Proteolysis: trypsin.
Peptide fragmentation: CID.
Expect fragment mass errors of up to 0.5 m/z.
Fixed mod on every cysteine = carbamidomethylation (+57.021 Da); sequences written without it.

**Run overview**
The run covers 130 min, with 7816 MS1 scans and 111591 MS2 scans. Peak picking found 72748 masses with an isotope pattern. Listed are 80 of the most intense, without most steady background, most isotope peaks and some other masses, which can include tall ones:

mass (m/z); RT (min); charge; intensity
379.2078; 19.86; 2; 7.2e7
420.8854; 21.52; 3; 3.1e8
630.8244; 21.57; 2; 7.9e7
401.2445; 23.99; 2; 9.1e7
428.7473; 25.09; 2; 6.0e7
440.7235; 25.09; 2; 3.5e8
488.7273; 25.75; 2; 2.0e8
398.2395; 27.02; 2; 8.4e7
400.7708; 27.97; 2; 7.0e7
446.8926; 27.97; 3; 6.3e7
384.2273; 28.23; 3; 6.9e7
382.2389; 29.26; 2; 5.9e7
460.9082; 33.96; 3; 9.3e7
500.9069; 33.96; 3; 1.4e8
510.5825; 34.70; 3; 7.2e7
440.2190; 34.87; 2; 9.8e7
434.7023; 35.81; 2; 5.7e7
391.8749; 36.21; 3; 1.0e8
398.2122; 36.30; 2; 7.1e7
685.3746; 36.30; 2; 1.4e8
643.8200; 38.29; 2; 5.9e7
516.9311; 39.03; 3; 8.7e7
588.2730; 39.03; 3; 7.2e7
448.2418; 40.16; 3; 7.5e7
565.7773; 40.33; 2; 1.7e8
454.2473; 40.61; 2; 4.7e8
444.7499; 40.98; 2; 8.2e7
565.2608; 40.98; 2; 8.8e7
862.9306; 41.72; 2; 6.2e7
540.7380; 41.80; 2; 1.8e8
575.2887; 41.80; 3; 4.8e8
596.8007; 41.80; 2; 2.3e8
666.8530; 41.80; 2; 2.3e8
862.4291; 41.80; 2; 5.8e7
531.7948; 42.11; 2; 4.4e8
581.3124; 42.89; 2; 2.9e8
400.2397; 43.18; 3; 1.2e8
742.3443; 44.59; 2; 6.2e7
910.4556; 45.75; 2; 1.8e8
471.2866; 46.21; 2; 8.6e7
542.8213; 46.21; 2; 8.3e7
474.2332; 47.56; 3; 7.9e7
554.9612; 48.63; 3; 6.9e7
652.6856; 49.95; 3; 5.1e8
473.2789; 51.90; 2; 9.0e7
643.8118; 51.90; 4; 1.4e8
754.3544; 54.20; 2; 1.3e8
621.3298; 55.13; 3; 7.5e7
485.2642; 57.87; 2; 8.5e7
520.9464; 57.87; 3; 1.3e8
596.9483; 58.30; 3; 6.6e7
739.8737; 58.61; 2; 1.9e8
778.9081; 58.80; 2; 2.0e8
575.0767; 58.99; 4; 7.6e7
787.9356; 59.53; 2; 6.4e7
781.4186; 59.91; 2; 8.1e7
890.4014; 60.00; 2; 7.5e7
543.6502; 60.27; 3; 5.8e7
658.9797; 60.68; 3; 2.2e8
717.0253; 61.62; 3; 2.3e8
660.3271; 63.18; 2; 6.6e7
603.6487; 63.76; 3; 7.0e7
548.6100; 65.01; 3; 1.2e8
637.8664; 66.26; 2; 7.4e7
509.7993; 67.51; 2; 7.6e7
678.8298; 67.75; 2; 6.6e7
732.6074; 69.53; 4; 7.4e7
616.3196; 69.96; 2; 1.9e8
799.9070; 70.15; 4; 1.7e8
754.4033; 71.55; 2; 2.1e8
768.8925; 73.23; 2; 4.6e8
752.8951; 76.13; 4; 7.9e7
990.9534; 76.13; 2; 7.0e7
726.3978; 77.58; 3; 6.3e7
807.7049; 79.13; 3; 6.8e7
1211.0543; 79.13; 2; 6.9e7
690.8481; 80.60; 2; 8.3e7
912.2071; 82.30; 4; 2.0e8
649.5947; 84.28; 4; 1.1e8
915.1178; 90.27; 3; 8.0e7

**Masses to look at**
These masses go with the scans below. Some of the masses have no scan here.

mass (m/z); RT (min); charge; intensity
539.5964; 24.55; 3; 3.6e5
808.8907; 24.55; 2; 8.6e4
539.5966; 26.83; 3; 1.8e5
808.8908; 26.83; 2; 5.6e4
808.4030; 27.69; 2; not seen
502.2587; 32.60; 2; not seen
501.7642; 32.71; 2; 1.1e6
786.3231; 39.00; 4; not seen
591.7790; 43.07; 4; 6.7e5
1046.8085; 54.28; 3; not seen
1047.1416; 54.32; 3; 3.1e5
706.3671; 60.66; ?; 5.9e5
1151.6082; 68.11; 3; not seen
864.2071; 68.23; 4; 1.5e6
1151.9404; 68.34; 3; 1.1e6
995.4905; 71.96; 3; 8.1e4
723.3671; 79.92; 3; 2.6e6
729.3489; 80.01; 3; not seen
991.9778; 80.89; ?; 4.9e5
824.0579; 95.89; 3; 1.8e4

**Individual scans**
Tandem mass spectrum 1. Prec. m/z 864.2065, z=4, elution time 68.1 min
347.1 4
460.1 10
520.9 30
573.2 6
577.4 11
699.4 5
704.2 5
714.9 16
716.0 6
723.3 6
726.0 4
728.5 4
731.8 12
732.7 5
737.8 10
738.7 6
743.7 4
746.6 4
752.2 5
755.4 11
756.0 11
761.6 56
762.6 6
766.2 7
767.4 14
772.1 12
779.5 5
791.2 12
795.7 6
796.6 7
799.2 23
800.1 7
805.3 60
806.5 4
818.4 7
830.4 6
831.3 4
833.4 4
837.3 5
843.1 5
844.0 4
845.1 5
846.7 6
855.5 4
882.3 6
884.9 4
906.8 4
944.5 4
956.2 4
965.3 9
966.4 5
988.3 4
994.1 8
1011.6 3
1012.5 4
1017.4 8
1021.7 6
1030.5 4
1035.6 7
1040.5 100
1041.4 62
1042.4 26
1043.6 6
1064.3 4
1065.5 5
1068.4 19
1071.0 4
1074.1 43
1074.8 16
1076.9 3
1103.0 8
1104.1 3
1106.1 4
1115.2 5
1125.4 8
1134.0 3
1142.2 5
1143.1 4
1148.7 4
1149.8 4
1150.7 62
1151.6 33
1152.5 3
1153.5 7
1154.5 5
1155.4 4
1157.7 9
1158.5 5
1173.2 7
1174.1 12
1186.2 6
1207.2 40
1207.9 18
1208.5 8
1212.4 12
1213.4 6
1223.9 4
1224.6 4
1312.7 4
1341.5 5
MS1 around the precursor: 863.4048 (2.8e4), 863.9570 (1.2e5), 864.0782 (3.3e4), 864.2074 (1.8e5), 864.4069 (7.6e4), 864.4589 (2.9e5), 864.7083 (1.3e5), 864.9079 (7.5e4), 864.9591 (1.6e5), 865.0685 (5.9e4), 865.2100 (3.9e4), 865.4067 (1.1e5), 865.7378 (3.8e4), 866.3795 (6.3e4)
Proposed sequence: VLKEVESVTPEHCIFASNTSALPINQIAAVSK isolated at M+1 [80%]
Fragment matches: y10²⁺ (520.9), y11²⁺ (577.4), b19³⁺ (714.9), b7-H2O or b21³⁺ (767.4), y22³⁺ (791.2), b22³⁺ (805.3), y8 (830.4), y17²⁺ (843.1), b28³⁺ (1017.4), y10 (1040.5), y10 isotope (1041.4), b30³⁺ (1074.1), b31³⁺ (1103.0), b21²⁺ (1150.7), y22²⁺ (1186.2), b22²⁺ (1207.2)

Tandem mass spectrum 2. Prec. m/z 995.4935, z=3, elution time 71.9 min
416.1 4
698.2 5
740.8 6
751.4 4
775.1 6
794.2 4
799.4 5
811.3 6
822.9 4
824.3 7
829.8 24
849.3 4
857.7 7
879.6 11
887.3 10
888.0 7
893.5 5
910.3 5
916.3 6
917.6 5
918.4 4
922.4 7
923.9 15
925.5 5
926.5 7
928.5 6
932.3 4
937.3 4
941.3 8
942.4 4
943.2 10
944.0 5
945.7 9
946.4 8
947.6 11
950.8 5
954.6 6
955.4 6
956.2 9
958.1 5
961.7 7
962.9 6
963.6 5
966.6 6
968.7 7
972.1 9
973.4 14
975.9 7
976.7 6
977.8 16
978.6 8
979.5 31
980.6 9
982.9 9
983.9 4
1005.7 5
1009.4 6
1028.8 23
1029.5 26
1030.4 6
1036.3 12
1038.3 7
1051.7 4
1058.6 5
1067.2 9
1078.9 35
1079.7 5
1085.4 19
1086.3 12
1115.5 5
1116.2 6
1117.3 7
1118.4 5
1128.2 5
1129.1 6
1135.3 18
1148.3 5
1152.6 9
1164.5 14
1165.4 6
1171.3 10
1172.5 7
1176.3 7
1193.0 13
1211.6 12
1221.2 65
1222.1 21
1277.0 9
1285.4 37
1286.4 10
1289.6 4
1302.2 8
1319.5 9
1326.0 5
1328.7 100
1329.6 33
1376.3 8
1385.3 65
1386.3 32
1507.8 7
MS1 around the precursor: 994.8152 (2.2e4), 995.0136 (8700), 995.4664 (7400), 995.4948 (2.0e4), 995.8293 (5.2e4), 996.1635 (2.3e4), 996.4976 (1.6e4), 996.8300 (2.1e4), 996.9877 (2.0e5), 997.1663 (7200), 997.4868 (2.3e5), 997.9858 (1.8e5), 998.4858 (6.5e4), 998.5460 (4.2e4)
Proposed sequence: SQLSQGDLVVAIDGVNTDTMTHLEAQNK [90%]
Fragment matches: b4 (416.1), y15²⁺ (829.8), y16²⁺ (887.3), y26³⁺ (923.9), b9 (928.5), y18²⁺ (979.5), y19²⁺ (1029.5), y20²⁺ (1078.9), y21²⁺ (1135.3), y22²⁺ (1193.0), b12 (1211.6), y23²⁺ (1221.2), y24²⁺ (1285.4), y25²⁺ (1328.7), y26²⁺ (1385.3)

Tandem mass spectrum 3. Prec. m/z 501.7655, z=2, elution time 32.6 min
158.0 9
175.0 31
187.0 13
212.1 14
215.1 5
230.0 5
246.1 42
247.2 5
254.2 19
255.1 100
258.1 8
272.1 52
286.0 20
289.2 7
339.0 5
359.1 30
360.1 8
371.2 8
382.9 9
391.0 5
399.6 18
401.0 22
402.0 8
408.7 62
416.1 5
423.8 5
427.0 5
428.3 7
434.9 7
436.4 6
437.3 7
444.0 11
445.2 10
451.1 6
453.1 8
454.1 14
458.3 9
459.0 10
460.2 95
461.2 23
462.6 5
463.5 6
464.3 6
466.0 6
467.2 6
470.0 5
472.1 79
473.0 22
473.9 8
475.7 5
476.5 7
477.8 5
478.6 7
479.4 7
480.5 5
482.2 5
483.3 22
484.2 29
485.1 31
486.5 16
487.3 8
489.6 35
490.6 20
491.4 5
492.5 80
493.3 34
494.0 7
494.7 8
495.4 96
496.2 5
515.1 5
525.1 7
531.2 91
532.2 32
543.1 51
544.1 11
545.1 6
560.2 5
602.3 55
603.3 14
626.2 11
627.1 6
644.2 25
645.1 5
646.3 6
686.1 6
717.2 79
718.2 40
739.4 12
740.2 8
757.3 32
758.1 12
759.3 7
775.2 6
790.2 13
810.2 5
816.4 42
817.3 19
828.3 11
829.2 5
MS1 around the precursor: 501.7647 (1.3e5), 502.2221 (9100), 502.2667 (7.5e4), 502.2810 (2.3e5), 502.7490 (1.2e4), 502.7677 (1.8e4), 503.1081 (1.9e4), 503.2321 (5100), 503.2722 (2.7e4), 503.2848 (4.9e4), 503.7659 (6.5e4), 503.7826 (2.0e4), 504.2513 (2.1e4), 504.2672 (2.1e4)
Proposed sequence: ADVDAATLAR [99%]
Fragment matches: y1-NH3 (158.0), y1 (175.0), b2 (187.0), y2 (246.1), a3 (258.1), b3 (286.0), y3 (359.1), y3 isotope (360.1), b4 (401.0), y8²⁺ (408.7), b5-H2O (454.1), y4 (460.2), y4 isotope (461.2), b5 (472.1), b5 isotope (473.0), prec-H2O²⁺ (492.5), a6 (515.1), b6-H2O (525.1), y5 (531.2), y5 isotope (532.2), b6 (543.1), b6 isotope (544.1), y6 (602.3), y6 isotope (603.3), b7-H2O (626.2), b7-H2O isotope (627.1), b7 (644.2), b7 isotope (645.1), y7 (717.2), y7 isotope (718.2), b8 (757.3), b8 isotope (758.1), y8 (816.4), y8 isotope (817.3), b9 (828.3), b9 isotope (829.2)

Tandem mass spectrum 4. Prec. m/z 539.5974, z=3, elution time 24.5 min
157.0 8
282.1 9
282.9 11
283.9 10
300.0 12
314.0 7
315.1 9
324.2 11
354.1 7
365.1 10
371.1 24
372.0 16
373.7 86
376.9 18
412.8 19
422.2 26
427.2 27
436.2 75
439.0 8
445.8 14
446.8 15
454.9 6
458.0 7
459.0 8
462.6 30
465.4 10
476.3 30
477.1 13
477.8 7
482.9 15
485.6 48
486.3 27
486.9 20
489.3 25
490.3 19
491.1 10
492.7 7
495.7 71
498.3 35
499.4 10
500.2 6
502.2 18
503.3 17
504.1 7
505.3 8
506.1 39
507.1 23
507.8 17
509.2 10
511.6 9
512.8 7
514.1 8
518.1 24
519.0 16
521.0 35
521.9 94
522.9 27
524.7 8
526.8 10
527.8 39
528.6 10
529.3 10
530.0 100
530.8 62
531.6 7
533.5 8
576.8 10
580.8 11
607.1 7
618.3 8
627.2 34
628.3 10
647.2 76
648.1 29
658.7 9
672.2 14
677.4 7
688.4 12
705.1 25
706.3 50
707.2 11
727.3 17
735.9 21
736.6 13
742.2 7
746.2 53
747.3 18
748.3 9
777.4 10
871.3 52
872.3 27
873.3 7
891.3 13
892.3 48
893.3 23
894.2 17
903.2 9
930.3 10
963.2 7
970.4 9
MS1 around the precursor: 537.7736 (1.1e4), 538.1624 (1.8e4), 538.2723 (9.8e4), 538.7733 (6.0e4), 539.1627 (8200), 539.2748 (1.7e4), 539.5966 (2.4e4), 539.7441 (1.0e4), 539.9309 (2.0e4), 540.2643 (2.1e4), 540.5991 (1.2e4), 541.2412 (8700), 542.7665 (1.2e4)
Proposed sequence: VRELEN(+0.98)EVENEQK [95%]
Fragment matches: b5²⁺ (314.0), y6²⁺ (373.7), b7²⁺ (436.2), b8²⁺ (485.6), y8²⁺ (495.7), b4 (498.3), b4 isotope (499.4), y4 (518.1), b10²⁺ (607.1), b5 (627.2), b5 isotope (628.3), y5 (647.2), y5 isotope (648.1), b12²⁺ (735.9), b6 (742.2), y6 (746.2), y6 isotope (747.3), b7 (871.3), b7 isotope (872.3), b8 (970.4)

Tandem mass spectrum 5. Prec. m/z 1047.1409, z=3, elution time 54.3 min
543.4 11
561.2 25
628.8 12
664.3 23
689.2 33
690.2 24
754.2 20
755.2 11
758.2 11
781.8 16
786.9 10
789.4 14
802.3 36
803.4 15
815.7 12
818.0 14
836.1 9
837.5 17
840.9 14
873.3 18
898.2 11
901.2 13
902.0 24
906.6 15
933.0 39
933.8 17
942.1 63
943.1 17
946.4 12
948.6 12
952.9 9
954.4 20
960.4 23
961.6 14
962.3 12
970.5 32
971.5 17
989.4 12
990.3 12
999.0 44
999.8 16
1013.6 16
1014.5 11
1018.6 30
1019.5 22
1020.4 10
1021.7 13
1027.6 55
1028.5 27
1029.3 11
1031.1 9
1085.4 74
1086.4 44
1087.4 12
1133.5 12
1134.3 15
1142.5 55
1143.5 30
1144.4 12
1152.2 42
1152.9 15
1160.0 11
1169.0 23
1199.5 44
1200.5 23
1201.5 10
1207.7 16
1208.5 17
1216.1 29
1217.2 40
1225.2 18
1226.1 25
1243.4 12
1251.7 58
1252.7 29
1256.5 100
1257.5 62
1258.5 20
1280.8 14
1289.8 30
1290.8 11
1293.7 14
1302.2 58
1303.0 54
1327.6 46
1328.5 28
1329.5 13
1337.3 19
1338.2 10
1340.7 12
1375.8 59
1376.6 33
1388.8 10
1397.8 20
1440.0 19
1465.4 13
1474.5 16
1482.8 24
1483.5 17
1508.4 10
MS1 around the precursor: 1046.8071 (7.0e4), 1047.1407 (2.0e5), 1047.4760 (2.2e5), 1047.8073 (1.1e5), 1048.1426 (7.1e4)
Proposed sequence: MEQFTAQNEEEKTGGMAGGGPDALQTDGLR isolated at M+1 [90%]
Fragment matches: y5 (561.2), y6 (689.2), y16²⁺ (758.2), y17²⁺ (786.9), y7 (802.3), y7 isotope (803.4), y18²⁺ (837.5), b15²⁺ (840.9), y8 (873.3), b17-H2O²⁺ (933.0), b17²⁺ (942.1), b18²⁺ (970.5), b19²⁺ (999.0), b20²⁺ (1027.6), y10 (1085.4), y10 isotope (1086.4), b22²⁺ (1133.5), y11 (1142.5), y11 isotope (1143.5), y23²⁺ (1152.2), b23²⁺ (1169.0), y12 (1199.5), y12 isotope (1200.5), y24²⁺ (1216.1), y25²⁺ (1251.7), y13 (1256.5), y13 isotope (1257.5), y26²⁺ (1302.2), y14 (1327.6), y14 isotope (1328.5), y27²⁺ (1375.8), b27²⁺ (1397.8), b29²⁺ (1482.8)

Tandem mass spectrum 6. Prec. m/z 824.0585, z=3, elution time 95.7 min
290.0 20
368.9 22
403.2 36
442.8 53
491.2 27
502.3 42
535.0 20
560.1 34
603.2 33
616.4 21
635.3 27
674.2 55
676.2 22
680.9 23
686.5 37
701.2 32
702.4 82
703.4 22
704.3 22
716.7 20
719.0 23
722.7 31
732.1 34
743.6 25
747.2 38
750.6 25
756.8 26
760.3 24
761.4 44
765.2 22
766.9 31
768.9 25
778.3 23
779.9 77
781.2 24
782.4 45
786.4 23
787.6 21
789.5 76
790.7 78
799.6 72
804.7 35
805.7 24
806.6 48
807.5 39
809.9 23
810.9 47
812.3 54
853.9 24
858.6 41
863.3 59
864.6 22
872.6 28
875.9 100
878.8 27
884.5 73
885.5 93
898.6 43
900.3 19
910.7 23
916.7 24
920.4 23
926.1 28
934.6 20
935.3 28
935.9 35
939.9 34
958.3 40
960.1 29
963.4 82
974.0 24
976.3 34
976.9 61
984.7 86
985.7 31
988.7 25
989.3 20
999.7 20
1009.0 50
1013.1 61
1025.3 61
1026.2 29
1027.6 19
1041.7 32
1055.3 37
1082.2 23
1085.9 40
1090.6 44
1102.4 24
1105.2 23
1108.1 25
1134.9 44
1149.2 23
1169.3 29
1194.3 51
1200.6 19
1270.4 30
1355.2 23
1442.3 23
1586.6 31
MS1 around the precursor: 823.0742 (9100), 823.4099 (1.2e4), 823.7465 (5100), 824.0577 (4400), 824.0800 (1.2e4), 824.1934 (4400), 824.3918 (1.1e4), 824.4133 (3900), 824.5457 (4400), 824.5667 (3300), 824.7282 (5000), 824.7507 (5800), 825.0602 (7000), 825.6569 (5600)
Proposed sequence: no confident match

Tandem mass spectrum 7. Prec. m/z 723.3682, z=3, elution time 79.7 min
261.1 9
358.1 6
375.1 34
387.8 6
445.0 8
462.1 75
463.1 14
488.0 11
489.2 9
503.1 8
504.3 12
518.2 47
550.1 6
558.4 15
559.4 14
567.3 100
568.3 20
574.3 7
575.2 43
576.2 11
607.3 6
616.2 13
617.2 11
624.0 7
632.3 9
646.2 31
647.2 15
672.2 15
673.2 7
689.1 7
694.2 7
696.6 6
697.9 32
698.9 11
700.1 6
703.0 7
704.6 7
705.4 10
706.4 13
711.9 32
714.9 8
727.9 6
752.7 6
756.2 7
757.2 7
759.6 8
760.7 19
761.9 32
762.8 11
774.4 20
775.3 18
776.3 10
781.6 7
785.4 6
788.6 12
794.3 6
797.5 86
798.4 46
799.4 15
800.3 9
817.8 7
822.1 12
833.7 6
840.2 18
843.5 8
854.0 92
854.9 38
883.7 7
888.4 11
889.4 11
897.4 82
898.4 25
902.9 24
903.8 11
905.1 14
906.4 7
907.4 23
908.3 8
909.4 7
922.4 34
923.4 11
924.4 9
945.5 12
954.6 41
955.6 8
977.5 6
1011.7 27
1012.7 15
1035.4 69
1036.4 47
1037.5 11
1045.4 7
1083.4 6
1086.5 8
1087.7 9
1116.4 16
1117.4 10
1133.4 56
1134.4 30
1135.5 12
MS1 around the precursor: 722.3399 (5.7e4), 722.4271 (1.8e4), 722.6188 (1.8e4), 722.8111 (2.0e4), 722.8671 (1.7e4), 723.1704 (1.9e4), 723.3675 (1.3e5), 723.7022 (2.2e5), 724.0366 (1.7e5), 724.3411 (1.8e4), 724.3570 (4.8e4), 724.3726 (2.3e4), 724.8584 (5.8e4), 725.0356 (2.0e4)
Proposed sequence: KIEFEQFLPMMQAISNNK [99%]
Fragment matches: y2 (261.1), y3-NH3 (358.1), y3 (375.1), y4 (462.1), y4 isotope (463.1), b4 (518.2), y10²⁺ (567.3), y5 (575.2), y5 isotope (576.2), b10²⁺ (632.3), y6 (646.2), b11²⁺ (697.9), y7-H2O (756.2), b12²⁺ (761.9), y7 (774.4), b13²⁺ (797.5), b14²⁺ (854.0), b15²⁺ (897.4), b7 (922.4), b7 isotope (923.4), b16-H2O²⁺ (945.5), b16²⁺ (954.6), b17²⁺ or y17-H2O²⁺ (1011.7), b8 (1035.4), y10-NH3 (1116.4), y10-NH3 isotope (1117.4), y10 (1133.4), y10 isotope (1134.4)

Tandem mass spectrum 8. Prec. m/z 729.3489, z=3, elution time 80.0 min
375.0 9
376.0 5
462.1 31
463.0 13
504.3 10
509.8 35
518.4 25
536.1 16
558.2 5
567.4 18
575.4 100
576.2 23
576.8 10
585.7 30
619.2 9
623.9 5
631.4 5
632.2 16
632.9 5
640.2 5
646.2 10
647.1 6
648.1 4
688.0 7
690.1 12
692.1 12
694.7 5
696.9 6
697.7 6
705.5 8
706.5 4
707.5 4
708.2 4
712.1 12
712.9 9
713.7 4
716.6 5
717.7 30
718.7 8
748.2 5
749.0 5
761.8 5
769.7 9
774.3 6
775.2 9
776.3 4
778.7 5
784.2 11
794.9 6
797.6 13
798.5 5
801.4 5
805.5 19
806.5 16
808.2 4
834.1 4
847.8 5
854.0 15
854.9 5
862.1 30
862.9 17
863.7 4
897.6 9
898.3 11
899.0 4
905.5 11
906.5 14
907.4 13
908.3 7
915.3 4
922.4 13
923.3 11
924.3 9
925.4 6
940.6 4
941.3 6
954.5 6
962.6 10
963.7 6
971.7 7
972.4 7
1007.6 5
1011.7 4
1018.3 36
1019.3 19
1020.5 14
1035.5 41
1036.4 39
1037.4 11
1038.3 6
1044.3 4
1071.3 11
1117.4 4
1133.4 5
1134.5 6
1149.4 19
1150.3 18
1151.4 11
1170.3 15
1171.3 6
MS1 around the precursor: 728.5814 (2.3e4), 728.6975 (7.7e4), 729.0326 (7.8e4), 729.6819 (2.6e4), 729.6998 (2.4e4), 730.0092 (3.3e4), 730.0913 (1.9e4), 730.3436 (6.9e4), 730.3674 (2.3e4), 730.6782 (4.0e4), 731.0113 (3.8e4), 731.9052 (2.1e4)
Proposed sequence: KIEFEQ(+0.98)FLPMM(+15.99)Q(+0.98)AISNNK [50%]; KIEFEQ(+0.98)FLPMM(+15.99)QAISNN(+0.98)K [10%]; KIEFEQ(+0.98)FLPMM(+15.99)QAISN(+0.98)NK [5%]
These differ only in where the modification sits.
Fragment matches (top candidate): y3 (375.0), y4 (462.1), y4 isotope (463.0), b9²⁺ (567.4), y5 (575.4), y5 isotope (576.2), y11²⁺ (632.2), y6 (646.2), y7 (775.2), b14-H2O²⁺ (854.0), b15²⁺ (906.5), y8 (922.4), b8-H2O (1018.3), b8-H2O isotope (1019.3)

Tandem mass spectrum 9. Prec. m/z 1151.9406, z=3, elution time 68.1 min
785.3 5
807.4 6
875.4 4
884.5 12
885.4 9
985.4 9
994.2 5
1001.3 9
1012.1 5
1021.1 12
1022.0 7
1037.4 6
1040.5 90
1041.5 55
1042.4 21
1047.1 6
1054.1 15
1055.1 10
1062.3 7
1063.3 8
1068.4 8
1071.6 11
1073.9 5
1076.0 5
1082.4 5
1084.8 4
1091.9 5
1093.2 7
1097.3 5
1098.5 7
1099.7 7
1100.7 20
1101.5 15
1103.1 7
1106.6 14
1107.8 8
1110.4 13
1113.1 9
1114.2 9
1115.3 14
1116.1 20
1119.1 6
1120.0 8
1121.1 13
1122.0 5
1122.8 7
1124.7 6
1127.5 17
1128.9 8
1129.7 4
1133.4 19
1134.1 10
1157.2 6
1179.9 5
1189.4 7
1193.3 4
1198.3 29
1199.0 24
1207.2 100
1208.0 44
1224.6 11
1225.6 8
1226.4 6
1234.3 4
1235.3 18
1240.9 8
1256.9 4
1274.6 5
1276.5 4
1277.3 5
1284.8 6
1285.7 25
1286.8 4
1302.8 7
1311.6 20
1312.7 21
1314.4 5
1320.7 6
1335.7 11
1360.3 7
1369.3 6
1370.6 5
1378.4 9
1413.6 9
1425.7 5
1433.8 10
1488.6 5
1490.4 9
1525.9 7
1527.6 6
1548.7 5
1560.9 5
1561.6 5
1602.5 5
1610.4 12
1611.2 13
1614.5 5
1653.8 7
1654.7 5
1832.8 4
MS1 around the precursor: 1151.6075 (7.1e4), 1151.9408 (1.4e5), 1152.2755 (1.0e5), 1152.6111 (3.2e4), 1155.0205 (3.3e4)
Proposed sequence: VLKEVESVTPEHCIFASNTSALPINQ(+0.98)IAAVSK [45%]; VLKEVESVTPEHCIFASNTSALPIN(+0.98)QIAAVSK [35%]; VLKEVESVTPEHCIFASNTSALPINQIAAVSK isolated at M+1 [10%]
Fragment matches (top candidate): b8 (884.5), b8 isotope (885.4), b9 (985.4), b18²⁺ (1021.1), b19²⁺ (1071.6), y21-H2O²⁺ or y31-H2O³⁺ (1113.1), b20²⁺ (1115.3), b22-H2O²⁺ (1198.3), b22²⁺ (1207.2), y23²⁺ (1235.3), y24²⁺ (1285.7), y13 (1312.7), b25²⁺ (1369.3), y14 (1413.6), b26²⁺ (1433.8), b27²⁺ (1490.4), b28²⁺ (1525.9), y18 (1832.8)

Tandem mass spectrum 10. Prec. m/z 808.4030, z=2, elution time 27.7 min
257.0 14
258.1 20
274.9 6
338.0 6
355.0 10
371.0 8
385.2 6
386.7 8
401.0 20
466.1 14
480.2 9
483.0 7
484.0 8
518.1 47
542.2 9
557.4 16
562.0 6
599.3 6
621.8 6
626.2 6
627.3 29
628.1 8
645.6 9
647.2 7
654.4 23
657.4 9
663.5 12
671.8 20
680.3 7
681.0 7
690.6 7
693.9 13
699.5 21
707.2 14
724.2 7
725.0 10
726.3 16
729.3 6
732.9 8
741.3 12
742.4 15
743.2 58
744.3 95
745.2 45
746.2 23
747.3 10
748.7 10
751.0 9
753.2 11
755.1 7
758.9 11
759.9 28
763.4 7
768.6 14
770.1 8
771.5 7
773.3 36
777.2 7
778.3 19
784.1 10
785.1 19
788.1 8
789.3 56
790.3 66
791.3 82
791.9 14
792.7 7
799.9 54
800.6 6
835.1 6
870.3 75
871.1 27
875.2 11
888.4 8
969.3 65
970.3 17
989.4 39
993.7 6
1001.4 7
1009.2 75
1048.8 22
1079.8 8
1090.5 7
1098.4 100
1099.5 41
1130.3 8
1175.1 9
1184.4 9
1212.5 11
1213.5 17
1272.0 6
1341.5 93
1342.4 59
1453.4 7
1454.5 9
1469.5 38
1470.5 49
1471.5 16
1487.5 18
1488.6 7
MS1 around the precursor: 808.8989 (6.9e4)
Compared with scan 4, the neutral mass is about 0.98 Da lighter. The peaks in common include scan 4's b5, y4, y5 and y6.
Proposed sequence: VRELENEVENEQK [99%]
Fragment matches: y2-H2O (257.0), y2-NH3 (258.1), y2 (274.9), b3 (385.2), b4-H2O (480.2), y4 (518.1), a5 (599.3), b5 (627.3), b5 isotope (628.1), y5 (647.2), b6-NH3 (724.2), y6-NH3 (729.3), b6 (741.3), y6 (746.2), y6 isotope (747.3), y12²⁺ (758.9), b7 (870.3), y7 (875.2), b8 (969.3), b8 isotope (970.3), y8 (989.4), b9 (1098.4), b9 isotope (1099.5), b10 (1212.5), b11 (1341.5), b11 isotope (1342.4), b12 (1469.5)

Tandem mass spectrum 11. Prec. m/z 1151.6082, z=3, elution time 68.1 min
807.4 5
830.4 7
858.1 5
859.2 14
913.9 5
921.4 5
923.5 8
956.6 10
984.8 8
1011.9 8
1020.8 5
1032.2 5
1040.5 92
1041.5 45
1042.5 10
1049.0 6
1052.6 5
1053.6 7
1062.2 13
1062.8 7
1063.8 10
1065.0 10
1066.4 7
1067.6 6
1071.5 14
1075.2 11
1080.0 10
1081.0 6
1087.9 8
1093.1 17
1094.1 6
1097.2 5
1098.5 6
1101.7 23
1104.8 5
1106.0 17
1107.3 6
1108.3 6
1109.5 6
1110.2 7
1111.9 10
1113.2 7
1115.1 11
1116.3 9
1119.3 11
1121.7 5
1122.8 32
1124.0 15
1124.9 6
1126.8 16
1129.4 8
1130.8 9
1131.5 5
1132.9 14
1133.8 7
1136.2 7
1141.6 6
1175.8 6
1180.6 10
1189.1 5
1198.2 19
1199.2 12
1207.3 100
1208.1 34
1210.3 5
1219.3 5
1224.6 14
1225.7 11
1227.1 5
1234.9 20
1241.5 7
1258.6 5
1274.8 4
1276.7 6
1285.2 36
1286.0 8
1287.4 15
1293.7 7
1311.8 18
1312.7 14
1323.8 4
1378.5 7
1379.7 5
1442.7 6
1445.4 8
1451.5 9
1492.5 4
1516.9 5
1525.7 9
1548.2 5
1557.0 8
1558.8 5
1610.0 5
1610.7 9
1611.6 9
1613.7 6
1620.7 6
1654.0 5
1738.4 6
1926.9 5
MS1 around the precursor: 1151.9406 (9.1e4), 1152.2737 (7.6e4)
Proposed sequence: VLKEVESVTPEHCIFASNTSALPINQIAAVSK [99%]
Fragment matches: y16²⁺ (807.4), y8 (830.4), y10 (1040.5), y10 isotope (1041.5), b19²⁺ (1071.5), b20-H2O²⁺ (1106.0), b20²⁺ (1115.1), y21²⁺ (1121.7), b22-H2O²⁺ (1198.2), b22²⁺ (1207.3), y12 (1224.6), y12 isotope (1225.7), y23²⁺ (1234.9), y24²⁺ (1285.2), y13-H2O (1293.7), y13 (1311.8), y13 isotope (1312.7), y27²⁺ (1442.7), b28²⁺ (1525.7), y29²⁺ (1557.0), b30²⁺ (1610.7), y16 (1613.7), y30²⁺ (1620.7), b31²⁺ (1654.0), b17 (1926.9)

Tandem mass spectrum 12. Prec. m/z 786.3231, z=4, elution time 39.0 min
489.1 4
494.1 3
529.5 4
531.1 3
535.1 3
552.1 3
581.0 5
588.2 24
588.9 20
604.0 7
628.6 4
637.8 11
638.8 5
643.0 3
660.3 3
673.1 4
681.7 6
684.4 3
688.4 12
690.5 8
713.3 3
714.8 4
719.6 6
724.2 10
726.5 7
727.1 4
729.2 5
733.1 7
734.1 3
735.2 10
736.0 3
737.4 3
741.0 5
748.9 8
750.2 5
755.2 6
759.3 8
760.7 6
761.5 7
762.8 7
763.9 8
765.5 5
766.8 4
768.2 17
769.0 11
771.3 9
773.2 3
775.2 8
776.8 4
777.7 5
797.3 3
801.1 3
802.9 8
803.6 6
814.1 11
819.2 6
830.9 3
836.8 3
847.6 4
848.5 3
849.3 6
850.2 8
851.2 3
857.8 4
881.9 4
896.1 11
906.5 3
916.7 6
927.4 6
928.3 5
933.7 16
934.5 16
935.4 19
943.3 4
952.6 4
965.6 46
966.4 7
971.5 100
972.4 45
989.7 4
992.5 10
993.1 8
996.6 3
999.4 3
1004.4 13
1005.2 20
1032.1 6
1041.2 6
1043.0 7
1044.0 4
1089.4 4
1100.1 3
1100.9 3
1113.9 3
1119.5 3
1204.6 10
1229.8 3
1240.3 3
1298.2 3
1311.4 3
Proposed sequence: MVLNNDQKDTDGDGRGDACDDDMDGDGIK [99%]
Fragment matches: b11²⁺ (637.8), b19³⁺ (688.4), b13²⁺ (724.2), y7 (735.2), y7 isotope (736.0), y25³⁺ (896.1), y26³⁺ (933.7), y9 (965.6), y9 isotope (966.4), y27³⁺ (971.5), y19²⁺ (992.5), b22²⁺ (1204.6), y12 (1311.4)

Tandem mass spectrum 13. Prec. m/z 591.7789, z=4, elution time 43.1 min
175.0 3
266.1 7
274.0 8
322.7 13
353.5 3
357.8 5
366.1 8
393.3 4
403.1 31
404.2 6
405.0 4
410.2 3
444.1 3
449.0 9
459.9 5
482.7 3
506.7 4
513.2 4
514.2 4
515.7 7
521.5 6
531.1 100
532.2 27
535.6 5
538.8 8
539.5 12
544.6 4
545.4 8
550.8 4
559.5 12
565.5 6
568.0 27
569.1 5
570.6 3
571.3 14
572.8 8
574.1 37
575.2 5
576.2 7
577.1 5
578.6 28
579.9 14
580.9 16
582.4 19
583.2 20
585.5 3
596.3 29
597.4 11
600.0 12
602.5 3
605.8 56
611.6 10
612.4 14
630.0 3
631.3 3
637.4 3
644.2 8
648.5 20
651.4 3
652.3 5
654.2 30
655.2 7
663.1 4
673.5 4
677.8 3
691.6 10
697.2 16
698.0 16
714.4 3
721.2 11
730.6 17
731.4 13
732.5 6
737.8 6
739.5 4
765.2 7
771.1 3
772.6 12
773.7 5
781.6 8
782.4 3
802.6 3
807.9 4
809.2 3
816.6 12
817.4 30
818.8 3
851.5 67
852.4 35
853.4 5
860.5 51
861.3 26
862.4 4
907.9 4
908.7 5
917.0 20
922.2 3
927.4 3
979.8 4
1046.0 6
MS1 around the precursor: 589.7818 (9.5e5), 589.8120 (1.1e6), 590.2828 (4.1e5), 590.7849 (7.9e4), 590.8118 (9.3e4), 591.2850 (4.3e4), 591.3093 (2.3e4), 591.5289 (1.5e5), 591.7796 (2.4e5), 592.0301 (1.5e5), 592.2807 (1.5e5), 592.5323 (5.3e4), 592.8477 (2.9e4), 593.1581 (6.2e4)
Proposed sequence: GKEEMLNQHDYESASLQEVR isolated at M+1 [90%]
Fragment matches: y1 (175.0), y2 (274.0), y5²⁺ (322.7), y3 (403.1), y3 isotope (404.2), b4 (444.1), y4 (531.1), y4 isotope (532.2), y14³⁺ (559.5), b15³⁺ (574.1), y5 (644.2), b19³⁺ (730.6), y13²⁺ or b13²⁺ (781.6), b15-H2O²⁺ (851.5), b15²⁺ (860.5), b16²⁺ (917.0)

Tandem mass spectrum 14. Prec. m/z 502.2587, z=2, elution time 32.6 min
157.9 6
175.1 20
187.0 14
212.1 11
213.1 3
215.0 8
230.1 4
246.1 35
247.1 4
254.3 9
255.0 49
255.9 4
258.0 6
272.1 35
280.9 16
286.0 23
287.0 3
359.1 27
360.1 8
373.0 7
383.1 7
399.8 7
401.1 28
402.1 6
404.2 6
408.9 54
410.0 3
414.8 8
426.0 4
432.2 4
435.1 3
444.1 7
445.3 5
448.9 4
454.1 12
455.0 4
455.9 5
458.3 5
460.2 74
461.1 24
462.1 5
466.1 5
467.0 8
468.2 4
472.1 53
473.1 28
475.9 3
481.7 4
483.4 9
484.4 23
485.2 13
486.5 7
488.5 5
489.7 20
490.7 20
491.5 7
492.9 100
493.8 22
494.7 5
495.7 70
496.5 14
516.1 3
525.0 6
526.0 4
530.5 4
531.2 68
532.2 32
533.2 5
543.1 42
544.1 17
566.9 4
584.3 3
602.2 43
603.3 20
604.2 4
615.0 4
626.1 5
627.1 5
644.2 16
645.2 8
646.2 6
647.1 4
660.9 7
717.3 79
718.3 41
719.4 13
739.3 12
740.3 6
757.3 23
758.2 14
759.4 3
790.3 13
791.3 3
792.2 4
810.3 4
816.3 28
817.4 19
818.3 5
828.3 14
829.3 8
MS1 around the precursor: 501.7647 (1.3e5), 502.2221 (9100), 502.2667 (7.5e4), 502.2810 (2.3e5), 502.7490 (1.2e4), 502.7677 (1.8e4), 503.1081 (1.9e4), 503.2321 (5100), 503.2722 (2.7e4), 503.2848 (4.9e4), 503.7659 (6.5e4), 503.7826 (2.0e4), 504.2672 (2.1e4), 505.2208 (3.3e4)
Proposed sequence: ADVDAATLAR isolated at M+1 [90%]
Fragment matches: y1-NH3 (157.9), y1 (175.1), b2 (187.0), y2 (246.1), a3 (258.0), b3 (286.0), y3 (359.1), y3 isotope (360.1), b4-H2O (383.1), b4 (401.1), b4 isotope (402.1), y8²⁺ (408.9), b5-H2O (454.1), b5-H2O isotope (455.0), y4 (460.2), y4 isotope (461.1), b5 (472.1), prec-H2O²⁺ (492.9), b6-H2O (525.0), y5 (531.2), y5 isotope (532.2), b6 (543.1), b6 isotope (544.1), y6-H2O (584.3), y6 (602.2), y6 isotope (603.3), b7-H2O (626.1), b7 (644.2), b7 isotope (645.2), y7 (717.3), y7 isotope (718.3), b8-H2O (739.3), b8-H2O isotope (740.3), b8 (757.3), b8 isotope (758.2), b9-H2O (810.3), y8 (816.3), y8 isotope (817.4), b9 (828.3), b9 isotope (829.3)

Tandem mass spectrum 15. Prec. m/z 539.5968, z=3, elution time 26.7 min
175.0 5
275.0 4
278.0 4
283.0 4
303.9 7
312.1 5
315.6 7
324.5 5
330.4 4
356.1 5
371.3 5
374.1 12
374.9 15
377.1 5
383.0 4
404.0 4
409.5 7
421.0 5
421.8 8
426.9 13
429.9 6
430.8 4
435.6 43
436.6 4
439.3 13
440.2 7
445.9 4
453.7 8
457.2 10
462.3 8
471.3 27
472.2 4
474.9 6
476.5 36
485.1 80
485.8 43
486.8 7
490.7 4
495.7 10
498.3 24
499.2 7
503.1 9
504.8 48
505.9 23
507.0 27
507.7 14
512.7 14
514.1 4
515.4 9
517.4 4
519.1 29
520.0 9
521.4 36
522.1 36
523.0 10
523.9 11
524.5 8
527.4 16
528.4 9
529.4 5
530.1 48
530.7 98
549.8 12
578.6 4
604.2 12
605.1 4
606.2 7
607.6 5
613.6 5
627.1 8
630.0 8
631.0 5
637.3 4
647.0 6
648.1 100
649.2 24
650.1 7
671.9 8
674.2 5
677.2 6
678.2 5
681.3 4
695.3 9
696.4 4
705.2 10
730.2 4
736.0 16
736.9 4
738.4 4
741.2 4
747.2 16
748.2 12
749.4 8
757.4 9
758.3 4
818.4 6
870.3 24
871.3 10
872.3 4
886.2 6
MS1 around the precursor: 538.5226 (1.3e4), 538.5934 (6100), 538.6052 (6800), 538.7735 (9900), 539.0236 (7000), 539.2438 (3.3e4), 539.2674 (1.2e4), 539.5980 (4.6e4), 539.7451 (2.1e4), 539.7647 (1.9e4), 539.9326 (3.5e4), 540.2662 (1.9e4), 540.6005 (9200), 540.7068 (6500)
The same precursor as scan 4, but 2 min later. A modification may sit on another residue here, which would move the fragments between the two sites. The peaks in common include scan 4's b4, b8²⁺, b12²⁺, y6²⁺ and y8²⁺.
Proposed sequence: VRELENEVEN(+0.98)EQK [95%]; VRELENEVENEQ(+0.98)K [5%]
These differ only in where the modification sits.
Fragment matches (top candidate): y2 (275.0), y6²⁺ (374.1), b7²⁺ (435.6), b8²⁺ (485.1), y8²⁺ (495.7), b4 (498.3), b4 isotope (499.2), y4 (519.1), y4 isotope (520.0), b9²⁺ (549.8), y5 (648.1), y5 isotope (649.2), b11²⁺ (671.9), y11²⁺ (681.3), b12²⁺ (736.0), b6 (741.2), y6 (747.2), b7 (870.3), b7 isotope (871.3)

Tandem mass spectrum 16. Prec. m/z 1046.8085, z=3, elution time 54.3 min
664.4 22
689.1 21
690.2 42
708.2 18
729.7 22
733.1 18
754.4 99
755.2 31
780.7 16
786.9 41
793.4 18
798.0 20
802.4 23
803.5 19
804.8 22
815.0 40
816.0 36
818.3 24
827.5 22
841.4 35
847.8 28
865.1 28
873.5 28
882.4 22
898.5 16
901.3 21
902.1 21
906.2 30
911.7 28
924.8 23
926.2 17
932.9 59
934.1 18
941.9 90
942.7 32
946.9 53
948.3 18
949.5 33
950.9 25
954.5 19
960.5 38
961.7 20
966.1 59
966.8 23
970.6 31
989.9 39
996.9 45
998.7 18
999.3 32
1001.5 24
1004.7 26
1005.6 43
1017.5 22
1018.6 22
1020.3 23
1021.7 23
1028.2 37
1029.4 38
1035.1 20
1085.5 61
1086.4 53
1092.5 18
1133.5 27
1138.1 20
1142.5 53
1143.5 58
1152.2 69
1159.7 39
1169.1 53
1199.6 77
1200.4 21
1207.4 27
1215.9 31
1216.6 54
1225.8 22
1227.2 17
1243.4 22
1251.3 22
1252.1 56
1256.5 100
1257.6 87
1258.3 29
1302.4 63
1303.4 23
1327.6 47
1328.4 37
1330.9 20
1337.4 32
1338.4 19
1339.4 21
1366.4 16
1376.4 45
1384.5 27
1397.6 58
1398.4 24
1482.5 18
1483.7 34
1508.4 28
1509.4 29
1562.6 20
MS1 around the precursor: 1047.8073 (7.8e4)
Proposed sequence: MEQFTAQNEEEKTGGMAGGGPDALQTDGLR [99%]
Fragment matches: y14²⁺ (664.4), b6-H2O (690.2), b6 (708.2), y17²⁺ (786.9), y7 (802.4), b7-H2O (818.3), y8 (873.5), b16²⁺ (906.2), b17²⁺ (941.9), y20²⁺ (966.1), b18²⁺ (970.6), b19²⁺ (999.3), b20-H2O²⁺ (1018.6), y10 (1085.5), y10 isotope (1086.4), b22²⁺ (1133.5), y11 (1142.5), y23²⁺ (1152.2), b23²⁺ (1169.1), y12 (1199.6), y12 isotope (1200.4), b24²⁺ (1225.8), y25²⁺ (1252.1), y13 (1256.5), y13 isotope (1257.6), y26²⁺ (1302.4), y14 (1327.6), b11 (1337.4), b11 isotope (1338.4), b27²⁺ (1397.6)

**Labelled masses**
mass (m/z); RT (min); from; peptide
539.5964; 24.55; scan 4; VRELEN(+0.98)EVENEQK
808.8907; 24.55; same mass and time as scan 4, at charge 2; VRELEN(+0.98)EVENEQK
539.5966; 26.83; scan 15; VRELENEVEN(+0.98)EQK (site uncertain)
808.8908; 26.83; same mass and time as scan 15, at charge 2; VRELENEVEN(+0.98)EQK (site uncertain)
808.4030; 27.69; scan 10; VRELENEVENEQK
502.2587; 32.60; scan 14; ADVDAATLAR isolated at M+1
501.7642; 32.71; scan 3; ADVDAATLAR
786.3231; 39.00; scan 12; MVLNNDQKDTDGDGRGDACDDDMDGDGIK
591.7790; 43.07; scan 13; GKEEMLNQHDYESASLQEVR isolated at M+1
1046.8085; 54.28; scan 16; MEQFTAQNEEEKTGGMAGGGPDALQTDGLR
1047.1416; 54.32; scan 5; MEQFTAQNEEEKTGGMAGGGPDALQTDGLR isolated at M+1
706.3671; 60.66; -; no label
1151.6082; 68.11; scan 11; VLKEVESVTPEHCIFASNTSALPINQIAAVSK
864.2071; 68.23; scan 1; VLKEVESVTPEHCIFASNTSALPINQIAAVSK isolated at M+1 (uncertain)
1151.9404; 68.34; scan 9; VLKEVESVTPEHCIFASNTSALPINQ(+0.98)IAAVSK (modification uncertain)
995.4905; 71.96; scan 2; SQLSQGDLVVAIDGVNTDTMTHLEAQNK
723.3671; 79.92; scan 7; KIEFEQFLPMMQAISNNK
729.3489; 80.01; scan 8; KIEFEQ(+0.98)FLPMM(+15.99)Q(+0.98)AISNNK (only a guess)
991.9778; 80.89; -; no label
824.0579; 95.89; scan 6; no label